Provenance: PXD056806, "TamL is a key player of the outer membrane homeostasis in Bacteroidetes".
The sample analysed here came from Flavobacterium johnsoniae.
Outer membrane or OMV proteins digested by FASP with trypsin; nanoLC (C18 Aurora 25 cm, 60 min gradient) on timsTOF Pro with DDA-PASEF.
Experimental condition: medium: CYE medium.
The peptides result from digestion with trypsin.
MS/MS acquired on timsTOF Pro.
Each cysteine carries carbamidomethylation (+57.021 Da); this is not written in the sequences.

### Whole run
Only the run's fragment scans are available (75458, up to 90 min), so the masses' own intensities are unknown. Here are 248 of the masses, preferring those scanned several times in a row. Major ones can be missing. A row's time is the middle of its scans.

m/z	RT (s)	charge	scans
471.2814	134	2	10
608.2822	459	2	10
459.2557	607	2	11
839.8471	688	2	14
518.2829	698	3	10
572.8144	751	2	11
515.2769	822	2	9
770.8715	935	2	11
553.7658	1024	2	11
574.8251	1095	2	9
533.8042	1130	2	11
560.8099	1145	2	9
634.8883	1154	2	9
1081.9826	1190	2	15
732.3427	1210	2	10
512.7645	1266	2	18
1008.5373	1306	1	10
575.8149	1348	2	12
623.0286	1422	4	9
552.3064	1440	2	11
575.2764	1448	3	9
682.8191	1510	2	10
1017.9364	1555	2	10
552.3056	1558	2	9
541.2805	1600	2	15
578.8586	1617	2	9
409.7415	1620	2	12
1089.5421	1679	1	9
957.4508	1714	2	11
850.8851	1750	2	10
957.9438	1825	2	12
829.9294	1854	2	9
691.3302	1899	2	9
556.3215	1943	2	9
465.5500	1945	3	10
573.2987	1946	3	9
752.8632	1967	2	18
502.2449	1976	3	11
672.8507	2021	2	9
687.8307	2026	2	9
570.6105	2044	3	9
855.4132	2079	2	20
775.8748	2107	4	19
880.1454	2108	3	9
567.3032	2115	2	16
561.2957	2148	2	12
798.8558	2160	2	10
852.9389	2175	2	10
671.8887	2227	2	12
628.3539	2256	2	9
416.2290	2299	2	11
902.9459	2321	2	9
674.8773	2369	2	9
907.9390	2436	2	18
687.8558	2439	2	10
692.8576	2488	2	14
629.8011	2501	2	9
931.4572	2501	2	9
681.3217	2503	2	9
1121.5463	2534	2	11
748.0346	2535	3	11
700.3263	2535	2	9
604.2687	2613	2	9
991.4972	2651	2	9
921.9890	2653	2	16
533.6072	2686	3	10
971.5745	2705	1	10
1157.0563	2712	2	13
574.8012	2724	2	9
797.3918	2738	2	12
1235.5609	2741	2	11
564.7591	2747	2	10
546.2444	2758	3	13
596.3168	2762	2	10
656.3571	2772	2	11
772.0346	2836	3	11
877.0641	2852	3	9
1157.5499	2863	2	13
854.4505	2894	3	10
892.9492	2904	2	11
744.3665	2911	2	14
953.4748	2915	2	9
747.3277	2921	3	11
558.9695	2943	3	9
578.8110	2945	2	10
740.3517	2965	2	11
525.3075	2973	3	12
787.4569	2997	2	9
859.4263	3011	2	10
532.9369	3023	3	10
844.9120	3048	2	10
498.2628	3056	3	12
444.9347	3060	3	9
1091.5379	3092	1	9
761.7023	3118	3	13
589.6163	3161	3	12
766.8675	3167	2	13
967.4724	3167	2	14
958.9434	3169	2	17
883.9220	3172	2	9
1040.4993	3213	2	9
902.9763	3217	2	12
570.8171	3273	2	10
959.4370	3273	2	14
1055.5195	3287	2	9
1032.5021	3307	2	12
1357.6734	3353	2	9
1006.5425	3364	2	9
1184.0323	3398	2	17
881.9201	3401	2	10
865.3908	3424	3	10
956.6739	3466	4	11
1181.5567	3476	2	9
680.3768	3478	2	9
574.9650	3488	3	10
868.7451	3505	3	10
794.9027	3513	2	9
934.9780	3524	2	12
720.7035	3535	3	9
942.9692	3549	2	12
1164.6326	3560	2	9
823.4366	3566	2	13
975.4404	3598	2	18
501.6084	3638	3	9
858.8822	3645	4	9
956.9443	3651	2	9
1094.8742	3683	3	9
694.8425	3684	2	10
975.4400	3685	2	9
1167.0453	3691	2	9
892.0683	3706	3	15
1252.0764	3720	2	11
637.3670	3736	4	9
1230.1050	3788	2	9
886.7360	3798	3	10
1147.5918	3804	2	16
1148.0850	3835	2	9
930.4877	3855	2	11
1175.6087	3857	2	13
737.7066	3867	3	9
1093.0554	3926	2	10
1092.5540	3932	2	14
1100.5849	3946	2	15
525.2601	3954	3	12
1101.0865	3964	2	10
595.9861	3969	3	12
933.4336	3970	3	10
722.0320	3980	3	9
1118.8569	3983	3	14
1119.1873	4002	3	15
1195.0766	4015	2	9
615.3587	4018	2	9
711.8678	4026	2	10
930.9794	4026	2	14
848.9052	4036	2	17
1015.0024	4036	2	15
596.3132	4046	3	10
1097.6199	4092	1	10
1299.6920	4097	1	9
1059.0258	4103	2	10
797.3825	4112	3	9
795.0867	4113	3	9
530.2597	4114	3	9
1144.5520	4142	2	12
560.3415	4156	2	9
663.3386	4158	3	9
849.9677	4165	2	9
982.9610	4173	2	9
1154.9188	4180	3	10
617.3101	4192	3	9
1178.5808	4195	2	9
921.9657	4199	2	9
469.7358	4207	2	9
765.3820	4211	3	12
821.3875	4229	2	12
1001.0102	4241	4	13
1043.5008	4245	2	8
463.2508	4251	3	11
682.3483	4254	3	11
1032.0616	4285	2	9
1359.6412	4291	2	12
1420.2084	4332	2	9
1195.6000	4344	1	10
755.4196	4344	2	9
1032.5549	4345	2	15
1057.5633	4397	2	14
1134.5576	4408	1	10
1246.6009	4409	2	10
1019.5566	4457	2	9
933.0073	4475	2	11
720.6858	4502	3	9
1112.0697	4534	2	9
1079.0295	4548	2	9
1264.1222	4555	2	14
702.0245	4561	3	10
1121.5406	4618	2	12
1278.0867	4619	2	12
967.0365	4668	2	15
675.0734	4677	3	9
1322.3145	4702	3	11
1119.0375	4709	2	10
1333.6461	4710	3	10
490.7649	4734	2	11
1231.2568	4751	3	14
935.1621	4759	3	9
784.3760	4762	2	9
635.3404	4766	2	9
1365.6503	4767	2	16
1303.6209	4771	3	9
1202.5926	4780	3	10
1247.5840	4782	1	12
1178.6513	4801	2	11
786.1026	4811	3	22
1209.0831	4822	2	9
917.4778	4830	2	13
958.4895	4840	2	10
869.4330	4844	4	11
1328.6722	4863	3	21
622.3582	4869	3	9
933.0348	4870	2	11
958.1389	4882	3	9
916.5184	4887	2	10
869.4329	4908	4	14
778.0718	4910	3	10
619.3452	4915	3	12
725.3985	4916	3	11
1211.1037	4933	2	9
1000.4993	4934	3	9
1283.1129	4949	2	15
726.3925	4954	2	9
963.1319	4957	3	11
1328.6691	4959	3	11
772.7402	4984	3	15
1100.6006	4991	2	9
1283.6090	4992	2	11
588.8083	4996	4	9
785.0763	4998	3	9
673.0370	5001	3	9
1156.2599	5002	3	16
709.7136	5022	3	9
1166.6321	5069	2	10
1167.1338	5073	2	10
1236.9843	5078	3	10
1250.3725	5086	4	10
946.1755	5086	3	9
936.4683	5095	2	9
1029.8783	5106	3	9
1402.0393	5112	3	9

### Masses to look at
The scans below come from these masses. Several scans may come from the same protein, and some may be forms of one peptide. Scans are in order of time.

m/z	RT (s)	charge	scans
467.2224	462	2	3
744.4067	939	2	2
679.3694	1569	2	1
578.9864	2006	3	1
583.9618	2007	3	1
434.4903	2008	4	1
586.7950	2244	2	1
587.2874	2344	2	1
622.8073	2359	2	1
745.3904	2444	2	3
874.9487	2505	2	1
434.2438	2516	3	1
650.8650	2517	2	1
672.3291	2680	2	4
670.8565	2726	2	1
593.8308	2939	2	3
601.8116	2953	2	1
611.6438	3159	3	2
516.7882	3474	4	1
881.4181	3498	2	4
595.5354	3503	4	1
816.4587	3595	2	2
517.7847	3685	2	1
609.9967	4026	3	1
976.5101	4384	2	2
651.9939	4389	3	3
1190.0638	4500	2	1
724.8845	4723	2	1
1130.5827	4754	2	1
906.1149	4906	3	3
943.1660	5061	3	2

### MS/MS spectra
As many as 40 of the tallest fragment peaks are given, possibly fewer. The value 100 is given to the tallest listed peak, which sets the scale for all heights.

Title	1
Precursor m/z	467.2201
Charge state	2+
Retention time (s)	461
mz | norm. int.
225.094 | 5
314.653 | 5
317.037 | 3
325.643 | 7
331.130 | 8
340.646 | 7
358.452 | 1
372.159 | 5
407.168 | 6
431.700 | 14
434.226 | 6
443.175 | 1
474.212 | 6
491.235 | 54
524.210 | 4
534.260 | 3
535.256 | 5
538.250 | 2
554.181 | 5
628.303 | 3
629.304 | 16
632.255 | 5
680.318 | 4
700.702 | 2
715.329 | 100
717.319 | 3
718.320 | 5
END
Fragment annotation:
434.226: y3
491.235: y4
628.303: y5
314.653: y5++
715.329: y6
431.700: y7++
474.212: y4-NH3
Suggested sequence: AFSHGCVR [99%]
From: Murein L,D-transpeptidase YcbB/YkuD (SAMN05444388_102545, A0A1M5JI62)

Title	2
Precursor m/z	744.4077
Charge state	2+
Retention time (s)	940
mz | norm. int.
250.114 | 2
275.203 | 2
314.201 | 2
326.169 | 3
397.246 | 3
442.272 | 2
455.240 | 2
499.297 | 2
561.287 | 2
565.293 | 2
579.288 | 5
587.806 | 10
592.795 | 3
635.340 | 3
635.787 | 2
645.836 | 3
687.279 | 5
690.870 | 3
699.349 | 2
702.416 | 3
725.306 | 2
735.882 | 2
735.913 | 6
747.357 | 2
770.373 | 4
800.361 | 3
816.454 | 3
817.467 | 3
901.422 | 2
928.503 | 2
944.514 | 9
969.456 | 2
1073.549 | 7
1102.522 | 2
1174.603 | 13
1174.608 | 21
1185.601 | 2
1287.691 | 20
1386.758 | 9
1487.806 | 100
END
Fragment annotation:
275.203: y2
702.416: y6
816.454: y7
944.514: y8
1073.549: y9
1174.608: y10
587.806: y10++
1287.691: y11
1386.758: y12
314.201: b3
579.288: y10-NH3++
635.340: y11-H2O++
397.246: b4-H2O
735.882: precursor-NH3++
1487.806: precursor
Suggested sequence: TVITEQNNEAIKK [99%]
From: Drug resistance transporter, EmrB/QacA subfamily (SAMN05444388_102365, A0A1M5J2Y9)

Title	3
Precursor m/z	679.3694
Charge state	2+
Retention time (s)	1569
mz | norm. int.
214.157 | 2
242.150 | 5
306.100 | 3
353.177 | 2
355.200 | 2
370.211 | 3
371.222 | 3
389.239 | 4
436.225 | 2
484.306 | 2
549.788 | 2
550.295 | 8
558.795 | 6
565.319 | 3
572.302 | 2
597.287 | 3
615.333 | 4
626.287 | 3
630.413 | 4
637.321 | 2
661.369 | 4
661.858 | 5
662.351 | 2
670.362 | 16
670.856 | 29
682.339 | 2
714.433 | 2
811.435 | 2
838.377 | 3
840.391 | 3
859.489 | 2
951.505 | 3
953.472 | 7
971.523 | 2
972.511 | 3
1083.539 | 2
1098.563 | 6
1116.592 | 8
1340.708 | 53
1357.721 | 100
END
Fragment annotation:
389.239: y3
630.413: y5
859.489: y7
1116.592: y9
558.795: y9++
615.333: y10++
242.150: b2
370.211: b3
1098.563: b9
371.222: y3-H2O
484.306: y4-H2O
971.523: y8-NH3
549.788: y9-H2O++
550.295: y9-NH3++
353.177: b3-NH3
951.505: b8-H2O
214.157: a2
670.362: precursor-H2O++
670.856: precursor-NH3++
Suggested sequence: QIQENDKLELK [99%]
From: Arginine decarboxylase (SAMN05444388_11542, A0A1M6TK70)

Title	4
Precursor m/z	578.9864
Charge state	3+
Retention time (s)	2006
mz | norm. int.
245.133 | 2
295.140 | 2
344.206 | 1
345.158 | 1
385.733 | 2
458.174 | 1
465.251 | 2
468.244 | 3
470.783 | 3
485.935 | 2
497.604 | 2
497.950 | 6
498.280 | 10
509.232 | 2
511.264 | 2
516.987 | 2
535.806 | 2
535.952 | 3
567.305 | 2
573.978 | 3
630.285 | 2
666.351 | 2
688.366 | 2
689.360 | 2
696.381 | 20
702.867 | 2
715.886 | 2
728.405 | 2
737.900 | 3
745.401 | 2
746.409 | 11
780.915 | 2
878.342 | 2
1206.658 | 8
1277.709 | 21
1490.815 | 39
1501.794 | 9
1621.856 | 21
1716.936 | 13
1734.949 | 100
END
Fragment annotation:
385.733: y7++
470.783: y9++
1206.658: y11
1277.709: y12
696.381: y13++
1490.815: y14
1621.856: y15
245.133: b2
344.206: b3
666.351: b6
745.401: b14++
780.915: b15++
511.264: b5-H2O
1734.949: precursor
345.158: int MVN
Suggested sequence: IMVNAHEAVRPTGIAR [99%]
From: Candidate alpha-glucosidase Glycoside hydrolase family 97 (Fjoh_1400, A5FK37)

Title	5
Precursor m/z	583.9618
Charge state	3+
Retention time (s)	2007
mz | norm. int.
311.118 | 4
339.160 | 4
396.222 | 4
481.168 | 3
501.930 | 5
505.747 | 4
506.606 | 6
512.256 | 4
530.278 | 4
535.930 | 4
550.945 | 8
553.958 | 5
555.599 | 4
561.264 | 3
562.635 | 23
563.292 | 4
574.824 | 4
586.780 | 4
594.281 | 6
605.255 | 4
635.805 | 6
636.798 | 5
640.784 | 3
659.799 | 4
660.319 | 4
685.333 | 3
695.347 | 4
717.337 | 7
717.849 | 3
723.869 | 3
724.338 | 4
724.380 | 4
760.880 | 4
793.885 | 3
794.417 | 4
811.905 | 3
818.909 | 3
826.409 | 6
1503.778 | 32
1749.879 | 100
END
Fragment annotation:
794.417: y7
723.869: y12++
1503.778: y13
501.930: y13+++
550.945: y14+++
586.780: b10++
660.319: b11++
717.337: b12++
793.885: b14-NH3++
562.635: precursor-CH4SO+++
1749.879: precursor
Suggested sequence: VM(ox)GYHRPVESFNIGK [90%]
From: Uncharacterized protein (Fjoh_4059, A5FCK5)

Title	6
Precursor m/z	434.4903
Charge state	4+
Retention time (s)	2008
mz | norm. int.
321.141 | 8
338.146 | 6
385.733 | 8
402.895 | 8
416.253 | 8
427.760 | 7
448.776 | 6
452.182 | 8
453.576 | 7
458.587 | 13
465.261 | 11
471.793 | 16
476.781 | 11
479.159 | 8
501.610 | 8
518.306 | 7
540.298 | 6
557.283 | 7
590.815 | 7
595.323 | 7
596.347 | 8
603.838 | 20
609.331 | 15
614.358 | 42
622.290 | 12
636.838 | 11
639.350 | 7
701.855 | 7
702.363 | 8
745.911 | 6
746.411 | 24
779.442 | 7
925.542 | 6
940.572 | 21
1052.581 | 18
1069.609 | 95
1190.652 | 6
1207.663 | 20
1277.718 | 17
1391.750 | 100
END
Fragment annotation:
614.358: y6
385.733: y7++
940.572: y9
1069.609: y10
603.838: y11++
402.895: y11+++
1277.718: y12
639.350: y12++
1391.750: y13
745.911: y14++
596.347: y6-H2O
1052.581: y10-NH3
595.323: y11-NH3++
338.146: int AHE
Suggested sequence: IMVNAHEAVRPTGIAR [99%]
From: Candidate alpha-glucosidase Glycoside hydrolase family 97 (Fjoh_1400, A5FK37)

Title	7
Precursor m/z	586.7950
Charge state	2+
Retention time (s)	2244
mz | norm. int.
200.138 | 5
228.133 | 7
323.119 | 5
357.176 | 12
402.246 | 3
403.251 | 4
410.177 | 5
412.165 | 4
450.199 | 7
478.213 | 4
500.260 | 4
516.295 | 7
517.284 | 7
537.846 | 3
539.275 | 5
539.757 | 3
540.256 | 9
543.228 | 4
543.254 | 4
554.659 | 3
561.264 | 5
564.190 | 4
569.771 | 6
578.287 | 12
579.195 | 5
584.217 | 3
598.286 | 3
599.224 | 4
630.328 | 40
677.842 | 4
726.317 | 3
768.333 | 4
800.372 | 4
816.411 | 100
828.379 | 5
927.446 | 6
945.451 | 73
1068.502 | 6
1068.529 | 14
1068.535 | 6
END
Fragment annotation:
402.246: y4
516.295: y5
630.328: y6
816.411: y7
945.451: y8
228.133: b2
357.176: b3
543.254: b4
927.446: y8-H2O
200.138: a2
578.287: precursor-NH3++
Suggested sequence: NLEWNNGAVR [99%]
From: Murein L,D-transpeptidase YcbB/YkuD (SAMN05444388_102545, A0A1M5JI62)

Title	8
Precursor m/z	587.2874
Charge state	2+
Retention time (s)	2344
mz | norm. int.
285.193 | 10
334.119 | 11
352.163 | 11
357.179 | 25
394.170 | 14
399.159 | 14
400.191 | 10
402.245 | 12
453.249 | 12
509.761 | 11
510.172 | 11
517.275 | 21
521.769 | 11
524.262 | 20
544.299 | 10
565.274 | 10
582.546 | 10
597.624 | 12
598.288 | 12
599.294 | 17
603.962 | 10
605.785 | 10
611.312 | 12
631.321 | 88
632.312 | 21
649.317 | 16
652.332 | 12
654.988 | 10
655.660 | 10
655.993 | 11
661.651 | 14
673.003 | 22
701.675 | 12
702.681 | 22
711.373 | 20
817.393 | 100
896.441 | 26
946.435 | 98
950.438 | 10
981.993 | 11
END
Compared with scan 7, this peptide measures about 0.98 Da heavier. Shared peaks include that scan's b3 and y4. Shifted by that mass: that scan's y5 to 517.275, y6 to 631.321, y7 to 817.393, y8 to 946.435.
Fragment annotation:
402.245: y4
517.275: y5
631.321: y6
817.393: y7
946.435: y8
357.179: b3
Suggested sequence: NLEWNN(deam)GAVR [98%]
From: Murein L,D-transpeptidase YcbB/YkuD (SAMN05444388_102545, A0A1M5JI62)

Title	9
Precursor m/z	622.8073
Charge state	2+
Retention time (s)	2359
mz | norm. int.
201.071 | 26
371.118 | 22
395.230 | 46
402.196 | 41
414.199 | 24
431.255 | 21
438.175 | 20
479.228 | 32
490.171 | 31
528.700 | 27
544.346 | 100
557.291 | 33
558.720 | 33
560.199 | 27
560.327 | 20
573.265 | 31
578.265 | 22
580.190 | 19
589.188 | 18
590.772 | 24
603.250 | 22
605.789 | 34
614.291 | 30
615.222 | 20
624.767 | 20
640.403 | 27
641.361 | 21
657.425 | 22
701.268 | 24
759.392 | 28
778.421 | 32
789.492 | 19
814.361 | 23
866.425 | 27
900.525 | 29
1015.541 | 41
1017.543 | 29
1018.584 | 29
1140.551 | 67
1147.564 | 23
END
Fragment annotation:
431.255: y4
544.346: y5
657.425: y6
900.525: y8
1015.541: y9
701.268: b6
814.361: b7
640.403: y6-NH3
614.291: precursor-NH3++
Suggested sequence: NDDNELIGINK [99%]
From: OstA-like protein (SAMN05444388_105340, A0A1M7BB71)

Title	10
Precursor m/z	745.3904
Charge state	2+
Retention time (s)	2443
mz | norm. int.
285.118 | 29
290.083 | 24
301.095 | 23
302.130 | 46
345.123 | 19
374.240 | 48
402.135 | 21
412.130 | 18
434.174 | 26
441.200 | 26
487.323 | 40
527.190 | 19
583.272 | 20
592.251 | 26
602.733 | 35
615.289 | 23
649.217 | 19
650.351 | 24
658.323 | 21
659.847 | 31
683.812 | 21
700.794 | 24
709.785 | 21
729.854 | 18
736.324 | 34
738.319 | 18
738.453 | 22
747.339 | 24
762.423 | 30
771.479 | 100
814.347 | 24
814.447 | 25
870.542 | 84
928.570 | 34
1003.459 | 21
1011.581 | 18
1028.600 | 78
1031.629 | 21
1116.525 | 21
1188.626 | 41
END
Fragment annotation:
374.240: y3
487.323: y4
771.479: y7
870.542: y8
1028.600: y10
1188.626: y11
302.130: b3
1003.459: b10
1116.525: b11
1011.581: y10-NH3
650.351: y12-H2O++
Suggested sequence: TAECTGVNGIIVQK [90%]
From: 23S rRNA (Guanosine2251-2'-O)-methyltransferase (SAMN05444388_103396, A0A1M5LAI9)

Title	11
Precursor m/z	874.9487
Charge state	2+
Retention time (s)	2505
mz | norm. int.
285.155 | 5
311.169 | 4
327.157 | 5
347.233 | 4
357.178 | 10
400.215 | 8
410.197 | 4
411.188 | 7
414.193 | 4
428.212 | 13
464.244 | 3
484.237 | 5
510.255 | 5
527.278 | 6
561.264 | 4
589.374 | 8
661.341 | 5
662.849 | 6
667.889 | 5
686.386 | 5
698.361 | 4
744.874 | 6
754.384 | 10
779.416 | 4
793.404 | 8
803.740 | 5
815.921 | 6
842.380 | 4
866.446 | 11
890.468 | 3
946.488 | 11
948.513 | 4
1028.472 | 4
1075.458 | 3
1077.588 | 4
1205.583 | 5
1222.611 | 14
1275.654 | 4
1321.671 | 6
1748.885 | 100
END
Fragment annotation:
347.233: y3
589.374: y5
946.488: y9
1222.611: y11
1321.671: y12
661.341: y12++
357.178: b3
428.212: b4
527.278: b5
686.386: y6-H2O
1205.583: y11-NH3
744.874: y14-H2O++
410.197: b4-H2O
411.188: b4-NH3
510.255: b5-NH3
1028.472: b10-NH3
866.446: precursor-NH3++
1748.885: precursor
285.155: int NAV
Suggested sequence: EINAVFEGNADNKLSK [90%]
From: Murein L,D-transpeptidase YcbB/YkuD (SAMN05444388_102545, A0A1M5JI62)

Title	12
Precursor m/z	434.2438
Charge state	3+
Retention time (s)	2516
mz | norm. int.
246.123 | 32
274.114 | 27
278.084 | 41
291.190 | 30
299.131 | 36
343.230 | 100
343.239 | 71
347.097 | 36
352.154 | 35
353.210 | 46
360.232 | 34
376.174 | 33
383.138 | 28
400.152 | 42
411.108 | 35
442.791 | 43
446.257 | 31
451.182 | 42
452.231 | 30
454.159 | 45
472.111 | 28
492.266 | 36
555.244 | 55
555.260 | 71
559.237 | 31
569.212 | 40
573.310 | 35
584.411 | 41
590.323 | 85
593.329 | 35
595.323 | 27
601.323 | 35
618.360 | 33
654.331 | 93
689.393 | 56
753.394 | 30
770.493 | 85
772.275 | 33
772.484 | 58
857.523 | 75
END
Fragment annotation:
343.230: y3
584.411: y5
770.493: y6
857.523: y7
Suggested sequence: IDNTSWIKPVK [90%]
From: Candidate alpha-glucosidase Glycoside hydrolase family 97 (Fjoh_1400, A5FK37)

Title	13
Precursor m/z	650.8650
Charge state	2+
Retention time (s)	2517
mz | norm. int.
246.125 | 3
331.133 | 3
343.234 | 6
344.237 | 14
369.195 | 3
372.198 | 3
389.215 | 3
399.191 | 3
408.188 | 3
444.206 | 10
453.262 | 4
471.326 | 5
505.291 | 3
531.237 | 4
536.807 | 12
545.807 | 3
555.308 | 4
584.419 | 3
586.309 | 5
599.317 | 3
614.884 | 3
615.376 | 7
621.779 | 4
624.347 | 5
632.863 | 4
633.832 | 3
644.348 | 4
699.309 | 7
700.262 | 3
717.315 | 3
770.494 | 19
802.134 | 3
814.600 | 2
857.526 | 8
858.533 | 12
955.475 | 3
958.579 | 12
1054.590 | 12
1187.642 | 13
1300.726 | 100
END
Same neutral mass as scan 12, in a different charge state and at about the same time. Recurring here: scan 12's y3, y5, y6 and y7.
Fragment annotation:
343.234: y3
471.326: y4
584.419: y5
770.494: y6
857.526: y7
958.579: y8
536.807: y9++
1187.642: y10
444.206: b4
531.237: b5
717.315: b6
1054.590: y9-H2O
699.309: b6-H2O
1300.726: precursor
Suggested sequence: IDNTSWIKPVK [99%]
From: Candidate alpha-glucosidase Glycoside hydrolase family 97 (Fjoh_1400, A5FK37)

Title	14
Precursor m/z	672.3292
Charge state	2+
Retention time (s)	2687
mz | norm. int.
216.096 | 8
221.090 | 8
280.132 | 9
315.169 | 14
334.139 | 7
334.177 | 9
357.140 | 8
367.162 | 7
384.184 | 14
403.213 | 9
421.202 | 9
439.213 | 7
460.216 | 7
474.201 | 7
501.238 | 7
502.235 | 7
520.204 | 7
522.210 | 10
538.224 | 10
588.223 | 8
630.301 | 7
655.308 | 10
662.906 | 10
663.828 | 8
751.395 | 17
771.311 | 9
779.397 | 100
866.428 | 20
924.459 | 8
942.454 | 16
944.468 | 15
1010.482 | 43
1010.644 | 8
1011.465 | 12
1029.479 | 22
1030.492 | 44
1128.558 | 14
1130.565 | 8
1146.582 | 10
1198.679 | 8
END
Fragment annotation:
751.395: y6
866.428: y7
1010.482: y9
221.090: b2
334.177: b3
421.202: b4
460.216: b5-H2O
663.828: precursor-NH3++
Suggested sequence: GYISGDAEQLYK [90%]
From: RagB/SusD domain protein (Fjoh_4499, A5FBC2)

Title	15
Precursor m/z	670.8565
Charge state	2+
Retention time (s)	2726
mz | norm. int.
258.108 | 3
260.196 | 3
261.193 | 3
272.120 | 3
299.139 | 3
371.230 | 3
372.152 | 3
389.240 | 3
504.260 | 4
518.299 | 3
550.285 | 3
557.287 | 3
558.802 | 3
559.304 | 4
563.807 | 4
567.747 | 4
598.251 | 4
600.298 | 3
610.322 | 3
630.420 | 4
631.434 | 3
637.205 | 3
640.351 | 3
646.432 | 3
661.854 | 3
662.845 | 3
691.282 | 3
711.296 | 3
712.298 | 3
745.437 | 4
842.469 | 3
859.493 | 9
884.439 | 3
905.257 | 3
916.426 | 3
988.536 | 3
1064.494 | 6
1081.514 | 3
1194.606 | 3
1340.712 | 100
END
Compared with scan 3, the neutral mass is about 17.03 Da lighter. Recurring here: that scan's y3, y5, y7 and y9++. Shifted by that mass: scan 3's b9 to 1081.514.
Fragment annotation:
260.196: y2
389.240: y3
630.420: y5
745.437: y6
859.493: y7
988.536: y8
558.802: y9++
711.296: b6
1081.514: b9
1194.606: b10
371.230: y3-H2O
842.469: y7-NH3
550.285: y9-NH3++
1064.494: b9-NH3
661.854: precursor-H2O++
1340.712: precursor
372.152: int QEN
559.304: y9++ 13C
Suggested sequence: (pyro)-QIQENDKLELK [99%]
From: Arginine decarboxylase (SAMN05444388_11542, A0A1M6TK70)

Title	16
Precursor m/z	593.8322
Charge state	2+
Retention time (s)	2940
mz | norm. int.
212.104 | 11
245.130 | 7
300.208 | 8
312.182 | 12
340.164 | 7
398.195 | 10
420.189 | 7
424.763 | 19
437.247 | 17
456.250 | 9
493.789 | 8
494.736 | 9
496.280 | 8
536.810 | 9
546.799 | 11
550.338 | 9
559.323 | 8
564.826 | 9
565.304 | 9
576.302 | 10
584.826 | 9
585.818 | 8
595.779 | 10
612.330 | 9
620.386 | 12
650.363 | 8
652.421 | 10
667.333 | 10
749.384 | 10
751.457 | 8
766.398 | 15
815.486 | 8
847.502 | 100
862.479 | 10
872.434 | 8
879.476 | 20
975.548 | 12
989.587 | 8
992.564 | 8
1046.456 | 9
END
Fragment annotation:
437.247: y3
550.338: y4
847.502: y7
975.548: y8
536.810: y9++
212.104: b2
340.164: b3
420.189: b4-NH3
584.826: precursor-H2O++
Suggested sequence: NPQPSIIYVR [99%]
From: ATP-dependent DNA helicase RecQ (SAMN05444388_103119, A0A1M5KKP0)

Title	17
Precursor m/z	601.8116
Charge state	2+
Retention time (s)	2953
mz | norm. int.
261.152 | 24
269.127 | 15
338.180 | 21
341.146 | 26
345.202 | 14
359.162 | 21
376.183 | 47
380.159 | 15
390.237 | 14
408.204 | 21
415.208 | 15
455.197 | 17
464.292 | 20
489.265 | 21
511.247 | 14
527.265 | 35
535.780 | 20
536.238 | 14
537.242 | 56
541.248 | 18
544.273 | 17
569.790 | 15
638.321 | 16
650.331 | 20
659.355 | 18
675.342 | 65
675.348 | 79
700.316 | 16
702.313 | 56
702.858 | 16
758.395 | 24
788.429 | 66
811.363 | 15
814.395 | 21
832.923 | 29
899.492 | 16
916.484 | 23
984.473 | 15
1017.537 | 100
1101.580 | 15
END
Fragment annotation:
261.152: y2
376.183: y3
489.265: y4
675.348: y5
338.180: y5++
788.429: y6
916.484: y7
1017.537: y8
359.162: y3-NH3
535.780: y9-H2O++
269.127: b3-H2O
511.247: b5-NH3
Suggested sequence: NATQLWLDNK [99%]
From: Murein L,D-transpeptidase YcbB/YkuD (SAMN05444388_102545, A0A1M5JI62)

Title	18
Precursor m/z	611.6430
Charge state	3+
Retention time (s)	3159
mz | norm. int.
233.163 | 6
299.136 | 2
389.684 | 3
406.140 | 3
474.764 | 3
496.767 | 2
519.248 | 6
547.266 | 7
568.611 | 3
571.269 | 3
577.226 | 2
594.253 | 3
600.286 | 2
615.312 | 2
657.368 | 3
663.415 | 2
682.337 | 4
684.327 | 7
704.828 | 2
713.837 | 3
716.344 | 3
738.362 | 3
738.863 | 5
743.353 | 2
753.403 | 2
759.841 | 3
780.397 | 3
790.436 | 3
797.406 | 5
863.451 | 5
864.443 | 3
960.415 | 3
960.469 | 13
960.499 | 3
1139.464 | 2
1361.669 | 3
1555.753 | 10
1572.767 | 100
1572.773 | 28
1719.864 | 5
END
Fragment annotation:
547.266: y5
684.327: y6
797.406: y7
960.469: y8
1361.669: y12
738.362: y13++
1572.767: y14
1719.864: y15
780.397: y7-NH3
1555.753: y14-NH3
743.353: b13-NH3++
233.163: a2
299.136: int PNS
738.863: y13++ 13C
Suggested sequence: LFPNSSNIYLHDTPSK [99%]
From: Murein L,D-transpeptidase YcbB/YkuD (SAMN05444388_102545, A0A1M5JI62)

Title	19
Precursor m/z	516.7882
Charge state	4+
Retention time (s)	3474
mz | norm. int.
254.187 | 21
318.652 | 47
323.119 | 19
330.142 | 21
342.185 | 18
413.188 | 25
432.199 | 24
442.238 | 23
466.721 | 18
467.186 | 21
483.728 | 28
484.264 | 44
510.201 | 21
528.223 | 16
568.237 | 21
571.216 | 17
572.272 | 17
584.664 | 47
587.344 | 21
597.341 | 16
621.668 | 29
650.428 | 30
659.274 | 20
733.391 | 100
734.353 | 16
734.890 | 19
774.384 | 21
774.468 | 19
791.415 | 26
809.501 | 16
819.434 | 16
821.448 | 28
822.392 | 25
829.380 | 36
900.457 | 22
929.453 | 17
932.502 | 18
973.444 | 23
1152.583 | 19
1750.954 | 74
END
Fragment annotation:
484.264: y4
597.341: y5
809.501: y7
819.434: y15++
1750.954: y16
Suggested sequence: IAELGLNSDRADVIIHATR [90%]
From: Ppx/GppA phosphatase (SAMN05444388_1023, A0A1M6XVZ3)

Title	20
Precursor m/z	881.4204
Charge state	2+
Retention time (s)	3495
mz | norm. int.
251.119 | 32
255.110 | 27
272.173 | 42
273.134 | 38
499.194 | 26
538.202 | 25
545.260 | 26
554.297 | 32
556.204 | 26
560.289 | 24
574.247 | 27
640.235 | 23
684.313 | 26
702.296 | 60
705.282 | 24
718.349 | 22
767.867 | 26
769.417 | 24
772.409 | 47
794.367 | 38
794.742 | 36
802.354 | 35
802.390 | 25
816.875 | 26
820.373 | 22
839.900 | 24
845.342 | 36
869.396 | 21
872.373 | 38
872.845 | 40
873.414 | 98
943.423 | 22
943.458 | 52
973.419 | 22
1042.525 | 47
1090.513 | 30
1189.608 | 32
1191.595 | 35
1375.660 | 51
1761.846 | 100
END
Fragment annotation:
272.173: y2
772.409: y7
943.458: y9
1042.525: y10
1189.608: y11
1375.660: y12
802.390: y14++
869.396: y8-NH3
255.110: b3-H2O
702.296: b6-H2O
802.354: b7-NH3
973.419: b9-NH3
1761.846: precursor
Suggested sequence: GTNNWFVGNVNGETPR [90%]
From: Candidate alpha-glucosidase Glycoside hydrolase family 97 (Fjoh_1400, A5FK37)

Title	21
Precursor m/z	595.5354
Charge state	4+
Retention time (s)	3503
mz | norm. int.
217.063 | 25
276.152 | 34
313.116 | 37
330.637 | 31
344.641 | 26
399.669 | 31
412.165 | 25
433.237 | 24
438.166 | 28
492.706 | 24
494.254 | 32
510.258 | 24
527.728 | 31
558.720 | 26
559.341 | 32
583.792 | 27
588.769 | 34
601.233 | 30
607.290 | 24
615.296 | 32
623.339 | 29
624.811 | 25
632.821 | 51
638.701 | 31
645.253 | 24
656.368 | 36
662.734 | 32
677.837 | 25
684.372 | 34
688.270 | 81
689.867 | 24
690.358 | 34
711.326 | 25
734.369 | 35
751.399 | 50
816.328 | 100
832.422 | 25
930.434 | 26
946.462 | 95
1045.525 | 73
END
Fragment annotation:
276.152: y2
623.339: y5
751.399: y6
632.821: y10++
601.233: b5
688.270: b6
344.641: b6++
816.328: b7
734.369: y6-NH3
399.669: b7-H2O++
492.706: b8-H2O++
Suggested sequence: GENHYSQWIVNHYQYAIEK [90%]
From: Candidate alpha-glucosidase Glycoside hydrolase family 97 (Fjoh_1400, A5FK37)

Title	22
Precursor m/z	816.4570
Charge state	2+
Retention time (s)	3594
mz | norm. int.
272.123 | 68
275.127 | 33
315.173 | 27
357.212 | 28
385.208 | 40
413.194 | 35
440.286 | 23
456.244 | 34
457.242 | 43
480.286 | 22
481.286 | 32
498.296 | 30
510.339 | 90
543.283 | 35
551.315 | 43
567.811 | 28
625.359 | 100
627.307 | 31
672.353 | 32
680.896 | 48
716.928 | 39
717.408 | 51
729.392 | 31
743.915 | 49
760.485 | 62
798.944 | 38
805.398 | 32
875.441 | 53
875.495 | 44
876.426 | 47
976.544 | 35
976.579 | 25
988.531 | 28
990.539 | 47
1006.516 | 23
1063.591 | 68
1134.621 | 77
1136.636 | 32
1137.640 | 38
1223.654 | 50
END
Fragment annotation:
510.339: y4
760.485: y6
875.495: y7
976.544: y8
1063.591: y9
1134.621: y10
567.811: y10++
680.896: y12++
272.123: b3
385.208: b4
498.296: b5
480.286: b5-H2O
551.315: b6-H2O
357.212: a4
Suggested sequence: EAAIIASTDLHHLIK [50%]; or EAAIIASTDLHHLLK [50%]
From: Ppx/GppA phosphatase (SAMN05444388_1023, A0A1M6XVZ3)

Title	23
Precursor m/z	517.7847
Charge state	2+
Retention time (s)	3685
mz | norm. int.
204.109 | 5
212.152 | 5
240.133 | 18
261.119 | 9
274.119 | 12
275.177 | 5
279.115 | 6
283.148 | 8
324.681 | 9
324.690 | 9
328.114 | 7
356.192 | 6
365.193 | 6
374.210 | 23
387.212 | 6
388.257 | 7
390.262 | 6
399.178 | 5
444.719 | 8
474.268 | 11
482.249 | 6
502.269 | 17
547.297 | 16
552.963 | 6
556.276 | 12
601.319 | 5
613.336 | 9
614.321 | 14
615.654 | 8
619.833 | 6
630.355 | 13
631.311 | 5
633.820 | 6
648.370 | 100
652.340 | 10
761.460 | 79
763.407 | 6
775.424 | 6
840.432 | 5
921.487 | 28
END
Fragment annotation:
275.177: y2
388.257: y3
648.370: y5
324.690: y5++
761.460: y6
921.487: y7
274.119: b2
387.212: b3
374.210: int LPY
502.269: int PYLQ
Suggested sequence: ICLPYLQK [90%]
From: Short-chain dehydrogenase (SAMN05444388_103439, A0A1M7D2M3)

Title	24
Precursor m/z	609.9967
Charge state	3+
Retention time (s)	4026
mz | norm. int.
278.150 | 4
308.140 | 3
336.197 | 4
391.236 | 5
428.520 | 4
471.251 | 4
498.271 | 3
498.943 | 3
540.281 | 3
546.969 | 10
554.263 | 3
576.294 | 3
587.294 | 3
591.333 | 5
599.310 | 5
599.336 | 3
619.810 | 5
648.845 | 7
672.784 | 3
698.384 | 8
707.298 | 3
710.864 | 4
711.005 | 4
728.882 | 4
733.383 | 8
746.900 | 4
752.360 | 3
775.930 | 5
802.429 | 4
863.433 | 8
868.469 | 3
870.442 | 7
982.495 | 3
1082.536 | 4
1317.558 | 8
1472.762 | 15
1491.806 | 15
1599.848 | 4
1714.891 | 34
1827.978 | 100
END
Fragment annotation:
278.150: y2
391.236: y3
733.383: y6
870.442: y7
1472.762: y12
1714.891: y14
471.251: b4
698.384: b6
775.930: b13++
710.864: b12-NH3++
1827.978: precursor
Suggested sequence: LNKDNLLFHNIDLMK [99%]
From: Arginine decarboxylase (SAMN05444388_11542, A0A1M6TK70)

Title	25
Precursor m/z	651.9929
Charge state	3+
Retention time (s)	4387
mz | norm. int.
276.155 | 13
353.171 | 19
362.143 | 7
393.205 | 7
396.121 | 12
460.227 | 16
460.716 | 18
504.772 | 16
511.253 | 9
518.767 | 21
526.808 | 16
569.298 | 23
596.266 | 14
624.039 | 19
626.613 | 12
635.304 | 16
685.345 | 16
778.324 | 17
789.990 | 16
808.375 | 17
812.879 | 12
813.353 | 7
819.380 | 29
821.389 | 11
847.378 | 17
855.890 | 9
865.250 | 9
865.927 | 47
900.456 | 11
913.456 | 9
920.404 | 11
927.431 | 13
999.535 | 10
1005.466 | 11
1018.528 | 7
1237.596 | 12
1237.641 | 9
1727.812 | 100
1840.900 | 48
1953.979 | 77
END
Fragment annotation:
276.155: y2
819.380: y6
635.304: y10++
1727.812: y14
1840.900: y15
518.767: b9++
900.456: y7-H2O
999.535: y8-H2O
855.890: y14-NH3++
460.227: b8-H2O++
460.716: b8-NH3++
1018.528: b9-H2O
1953.979: precursor
Suggested sequence: LLNNMVHDVVWDEIEK [90%]
From: Ppx/GppA phosphatase (SAMN05444388_1023, A0A1M6XVZ3)

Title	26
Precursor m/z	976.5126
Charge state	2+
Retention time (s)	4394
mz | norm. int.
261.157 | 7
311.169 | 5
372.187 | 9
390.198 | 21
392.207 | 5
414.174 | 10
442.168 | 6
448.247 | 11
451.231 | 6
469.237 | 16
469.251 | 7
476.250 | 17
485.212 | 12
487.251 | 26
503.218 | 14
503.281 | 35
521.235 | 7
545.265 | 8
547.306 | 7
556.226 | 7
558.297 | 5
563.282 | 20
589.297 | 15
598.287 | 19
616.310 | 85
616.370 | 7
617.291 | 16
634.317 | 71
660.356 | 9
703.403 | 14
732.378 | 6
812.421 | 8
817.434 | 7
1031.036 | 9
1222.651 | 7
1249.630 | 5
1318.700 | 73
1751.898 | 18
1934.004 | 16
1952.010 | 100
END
Fragment annotation:
261.157: y2
390.198: y3
503.281: y4
616.370: y5
703.403: y6
1318.700: y13
812.421: y16++
1751.898: y17
476.250: b4
563.282: b5
634.317: b6
1249.630: b13
372.187: y3-H2O
311.169: b3-H2O
545.265: b5-H2O
616.310: b6-H2O
617.291: b6-NH3
1952.010: precursor
Suggested sequence: LSQFSAPGGGYAISIIENK [99%]
From: Candidate alpha-glucosidase Glycoside hydrolase family 97 (Fjoh_1400, A5FK37)

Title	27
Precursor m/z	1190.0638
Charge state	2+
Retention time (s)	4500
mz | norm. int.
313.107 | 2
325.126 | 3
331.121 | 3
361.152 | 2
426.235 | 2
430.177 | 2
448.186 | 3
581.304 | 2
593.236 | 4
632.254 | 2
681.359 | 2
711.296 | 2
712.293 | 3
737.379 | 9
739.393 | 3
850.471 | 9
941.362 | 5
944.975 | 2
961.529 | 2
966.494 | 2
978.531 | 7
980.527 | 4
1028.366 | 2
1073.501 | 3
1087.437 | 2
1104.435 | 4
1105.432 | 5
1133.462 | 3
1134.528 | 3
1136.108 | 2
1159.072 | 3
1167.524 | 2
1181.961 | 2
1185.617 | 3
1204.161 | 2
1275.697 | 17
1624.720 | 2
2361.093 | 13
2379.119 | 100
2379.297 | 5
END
Fragment annotation:
581.304: y5
737.379: y7
850.471: y8
978.531: y9
1275.697: y12
361.152: b3
448.186: b4
712.293: b6
941.362: b8
1104.435: b9
430.177: b4-H2O
593.236: b5-H2O
1624.720: b14-H2O
2379.119: precursor
426.235: int PTVQ
1105.432: b9 13C
Suggested sequence: SSWSYTNDYPTVQLGVTDFAK [90%]
From: Candidate alpha-glucosidase Glycoside hydrolase family 97 (Fjoh_1400, A5FK37)

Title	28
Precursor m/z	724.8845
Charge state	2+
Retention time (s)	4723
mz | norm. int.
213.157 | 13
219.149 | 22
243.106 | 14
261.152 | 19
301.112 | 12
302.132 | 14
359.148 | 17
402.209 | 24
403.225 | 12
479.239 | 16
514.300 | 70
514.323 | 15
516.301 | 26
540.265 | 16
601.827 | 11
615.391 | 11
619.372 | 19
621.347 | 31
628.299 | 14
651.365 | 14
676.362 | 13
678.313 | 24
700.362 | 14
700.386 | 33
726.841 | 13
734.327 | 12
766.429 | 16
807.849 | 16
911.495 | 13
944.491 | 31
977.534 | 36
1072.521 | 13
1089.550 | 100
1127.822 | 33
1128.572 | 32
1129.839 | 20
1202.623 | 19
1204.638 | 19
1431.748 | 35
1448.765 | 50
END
Fragment annotation:
514.300: y4
700.386: y5
1089.550: y8
1202.623: y9
601.827: y9++
621.347: b5
1072.521: y8-NH3
1128.572: b9-NH3
219.149: a2
Suggested sequence: VFLFNQWLPER [99%]
From: Uncharacterized protein (SAMN05444388_103222, A0A1M5KWP4)

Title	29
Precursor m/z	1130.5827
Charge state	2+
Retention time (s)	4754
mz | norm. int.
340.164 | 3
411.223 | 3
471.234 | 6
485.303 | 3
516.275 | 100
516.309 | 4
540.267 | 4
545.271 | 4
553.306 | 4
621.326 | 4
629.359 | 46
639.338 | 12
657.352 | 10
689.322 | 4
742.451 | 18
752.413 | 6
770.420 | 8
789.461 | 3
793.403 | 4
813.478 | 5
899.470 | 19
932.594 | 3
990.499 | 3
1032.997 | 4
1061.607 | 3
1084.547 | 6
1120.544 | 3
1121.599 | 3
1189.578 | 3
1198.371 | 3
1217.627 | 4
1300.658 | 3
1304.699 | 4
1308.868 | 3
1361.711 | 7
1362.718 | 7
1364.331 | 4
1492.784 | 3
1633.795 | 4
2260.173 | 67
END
Fragment annotation:
516.275: y6
629.359: y7
742.451: y8
813.478: y9
1061.607: y11
1304.699: y13
1361.711: y14
657.352: b6
770.420: b7
899.470: b8
1084.547: b10
793.403: y16-H2O++
540.267: b5-H2O
639.338: b6-H2O
752.413: b7-H2O
1121.599: precursor-H2O++
2260.173: precursor
1362.718: y14 13C
Suggested sequence: EIIDSVLEGQDTFALLPTGGGK [90%]
From: ATP-dependent DNA helicase RecQ (SAMN05444388_103119, A0A1M5KKP0)

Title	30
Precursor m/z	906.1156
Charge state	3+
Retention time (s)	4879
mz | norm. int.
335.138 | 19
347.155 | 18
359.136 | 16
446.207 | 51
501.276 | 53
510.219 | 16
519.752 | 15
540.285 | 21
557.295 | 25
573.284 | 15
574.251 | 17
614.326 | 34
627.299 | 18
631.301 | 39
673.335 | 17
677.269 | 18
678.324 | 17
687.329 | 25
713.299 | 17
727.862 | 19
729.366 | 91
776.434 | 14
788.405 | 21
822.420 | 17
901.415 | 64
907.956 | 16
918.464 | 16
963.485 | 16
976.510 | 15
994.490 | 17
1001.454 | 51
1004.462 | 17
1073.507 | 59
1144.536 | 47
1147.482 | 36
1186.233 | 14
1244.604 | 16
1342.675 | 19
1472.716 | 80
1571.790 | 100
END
Fragment annotation: none made
Suggested sequence: not identified
Part of the spectrum fits: NMVTGAAQMDGAILVVAATDGPMPQTR, 3+, precursor 905.78. Ions: b4 446.207, y4 501.276, y8 901.415, y10 1073.507, y11 1144.536, b12 1147.482, y13 1342.675, b15 1472.716, b16 1571.790

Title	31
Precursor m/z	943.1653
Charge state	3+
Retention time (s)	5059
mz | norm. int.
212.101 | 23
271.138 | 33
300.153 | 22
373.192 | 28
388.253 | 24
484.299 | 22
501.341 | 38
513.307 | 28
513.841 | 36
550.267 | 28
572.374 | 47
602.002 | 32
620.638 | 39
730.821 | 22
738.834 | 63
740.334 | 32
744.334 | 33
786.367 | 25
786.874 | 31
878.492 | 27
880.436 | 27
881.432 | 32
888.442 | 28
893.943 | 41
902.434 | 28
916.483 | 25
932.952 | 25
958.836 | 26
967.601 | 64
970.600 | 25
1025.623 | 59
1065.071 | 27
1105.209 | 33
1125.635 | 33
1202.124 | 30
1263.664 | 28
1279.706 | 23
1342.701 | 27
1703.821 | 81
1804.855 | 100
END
Fragment annotation:
388.253: y3
501.341: y4
572.374: y5
967.601: y9
484.299: y9++
271.138: b3
738.834: b14++
902.434: b17++
786.367: b15-H2O++
786.874: b15-NH3++
Suggested sequence: NGVGVFDVSHMGEFLLTGPNALALIQK [90%]
From: Aminomethyltransferase (gcvT, A0A1M7BDJ6)

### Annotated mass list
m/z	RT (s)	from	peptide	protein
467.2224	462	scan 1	AFSHGCVR	Murein L,D-transpeptidase YcbB/YkuD (A0A1M5JI62)
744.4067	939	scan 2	TVITEQNNEAIKK	Drug resistance transporter, EmrB/QacA subfamily (A0A1M5J2Y9)
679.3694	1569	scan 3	QIQENDKLELK	Arginine decarboxylase (A0A1M6TK70)
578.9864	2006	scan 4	IMVNAHEAVRPTGIAR	Candidate alpha-glucosidase Glycoside hydrolase family 97 (A5FK37)
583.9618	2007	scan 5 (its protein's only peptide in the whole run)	VM(ox)GYHRPVESFNIGK	Uncharacterized protein (A5FCK5) (rests on one peptide)
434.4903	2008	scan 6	IMVNAHEAVRPTGIAR	Candidate alpha-glucosidase Glycoside hydrolase family 97 (A5FK37)
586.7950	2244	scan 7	NLEWNNGAVR	Murein L,D-transpeptidase YcbB/YkuD (A0A1M5JI62)
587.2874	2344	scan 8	NLEWNN(deam)GAVR	Murein L,D-transpeptidase YcbB/YkuD (A0A1M5JI62)
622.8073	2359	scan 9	NDDNELIGINK	OstA-like protein (A0A1M7BB71)
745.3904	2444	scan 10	TAECTGVNGIIVQK	23S rRNA (Guanosine2251-2'-O)-methyltransferase (A0A1M5LAI9)
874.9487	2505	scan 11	EINAVFEGNADNKLSK	Murein L,D-transpeptidase YcbB/YkuD (A0A1M5JI62)
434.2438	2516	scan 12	IDNTSWIKPVK	Candidate alpha-glucosidase Glycoside hydrolase family 97 (A5FK37)
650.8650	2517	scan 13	IDNTSWIKPVK	Candidate alpha-glucosidase Glycoside hydrolase family 97 (A5FK37)
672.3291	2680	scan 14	GYISGDAEQLYK	RagB/SusD domain protein (A5FBC2)
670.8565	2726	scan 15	(pyro)-QIQENDKLELK	Arginine decarboxylase (A0A1M6TK70)
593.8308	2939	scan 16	NPQPSIIYVR	ATP-dependent DNA helicase RecQ (A0A1M5KKP0)
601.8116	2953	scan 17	NATQLWLDNK	Murein L,D-transpeptidase YcbB/YkuD (A0A1M5JI62)
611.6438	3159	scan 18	LFPNSSNIYLHDTPSK	Murein L,D-transpeptidase YcbB/YkuD (A0A1M5JI62)
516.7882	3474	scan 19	IAELGLNSDRADVIIHATR	Ppx/GppA phosphatase (A0A1M6XVZ3)
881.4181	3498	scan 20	GTNNWFVGNVNGETPR	Candidate alpha-glucosidase Glycoside hydrolase family 97 (A5FK37)
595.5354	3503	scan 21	GENHYSQWIVNHYQYAIEK	Candidate alpha-glucosidase Glycoside hydrolase family 97 (A5FK37)
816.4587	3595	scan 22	EAAIIASTDLHHLIK (I or L uncertain)	Ppx/GppA phosphatase (A0A1M6XVZ3)
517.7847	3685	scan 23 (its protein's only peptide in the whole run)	ICLPYLQK	Short-chain dehydrogenase (A0A1M7D2M3) (rests on one peptide)
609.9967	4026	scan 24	LNKDNLLFHNIDLMK	Arginine decarboxylase (A0A1M6TK70)
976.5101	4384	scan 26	LSQFSAPGGGYAISIIENK	Candidate alpha-glucosidase Glycoside hydrolase family 97 (A5FK37)
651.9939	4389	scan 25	LLNNMVHDVVWDEIEK	Ppx/GppA phosphatase (A0A1M6XVZ3)
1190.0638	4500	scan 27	SSWSYTNDYPTVQLGVTDFAK	Candidate alpha-glucosidase Glycoside hydrolase family 97 (A5FK37)
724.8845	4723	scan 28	VFLFNQWLPER	Uncharacterized protein (A0A1M5KWP4)
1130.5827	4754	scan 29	EIIDSVLEGQDTFALLPTGGGK	ATP-dependent DNA helicase RecQ (A0A1M5KKP0)
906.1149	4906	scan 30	no label	-
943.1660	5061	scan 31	NGVGVFDVSHMGEFLLTGPNALALIQK	gcvT

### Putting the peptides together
- Scans 1, 7, 8, 11, 17 and 18: 5 peptides of Murein L,D-transpeptidase YcbB/YkuD (SAMN05444388_102545, A0A1M5JI62). These scans cover residues 72-81, 110-125, 390-399, 414-429 and 438-445 of its 523 residues.
- Scans 3, 15 and 24: 2 peptides of Arginine decarboxylase (SAMN05444388_11542, A0A1M6TK70). These scans cover residues 22-36 and 209-219 of its 467 residues.
- Scans 4, 6, 12, 13, 20, 21, 26 and 27: 6 peptides of Candidate alpha-glucosidase Glycoside hydrolase family 97 (Fjoh_1400, A5FK37). These scans cover residues 293-303, 316-336, 455-473, 479-494, 623-638 and 686-704 of its 704 residues.
- Scans 16 and 29: 2 peptides of ATP-dependent DNA helicase RecQ (SAMN05444388_103119, A0A1M5KKP0). These scans cover residues 23-44 and 225-234 of its 631 residues.
- Scans 19, 22 and 25: 3 peptides of Ppx/GppA phosphatase (SAMN05444388_1023, A0A1M6XVZ3). These scans cover residues 120-134, 172-187 and 244-262 of its 296 residues.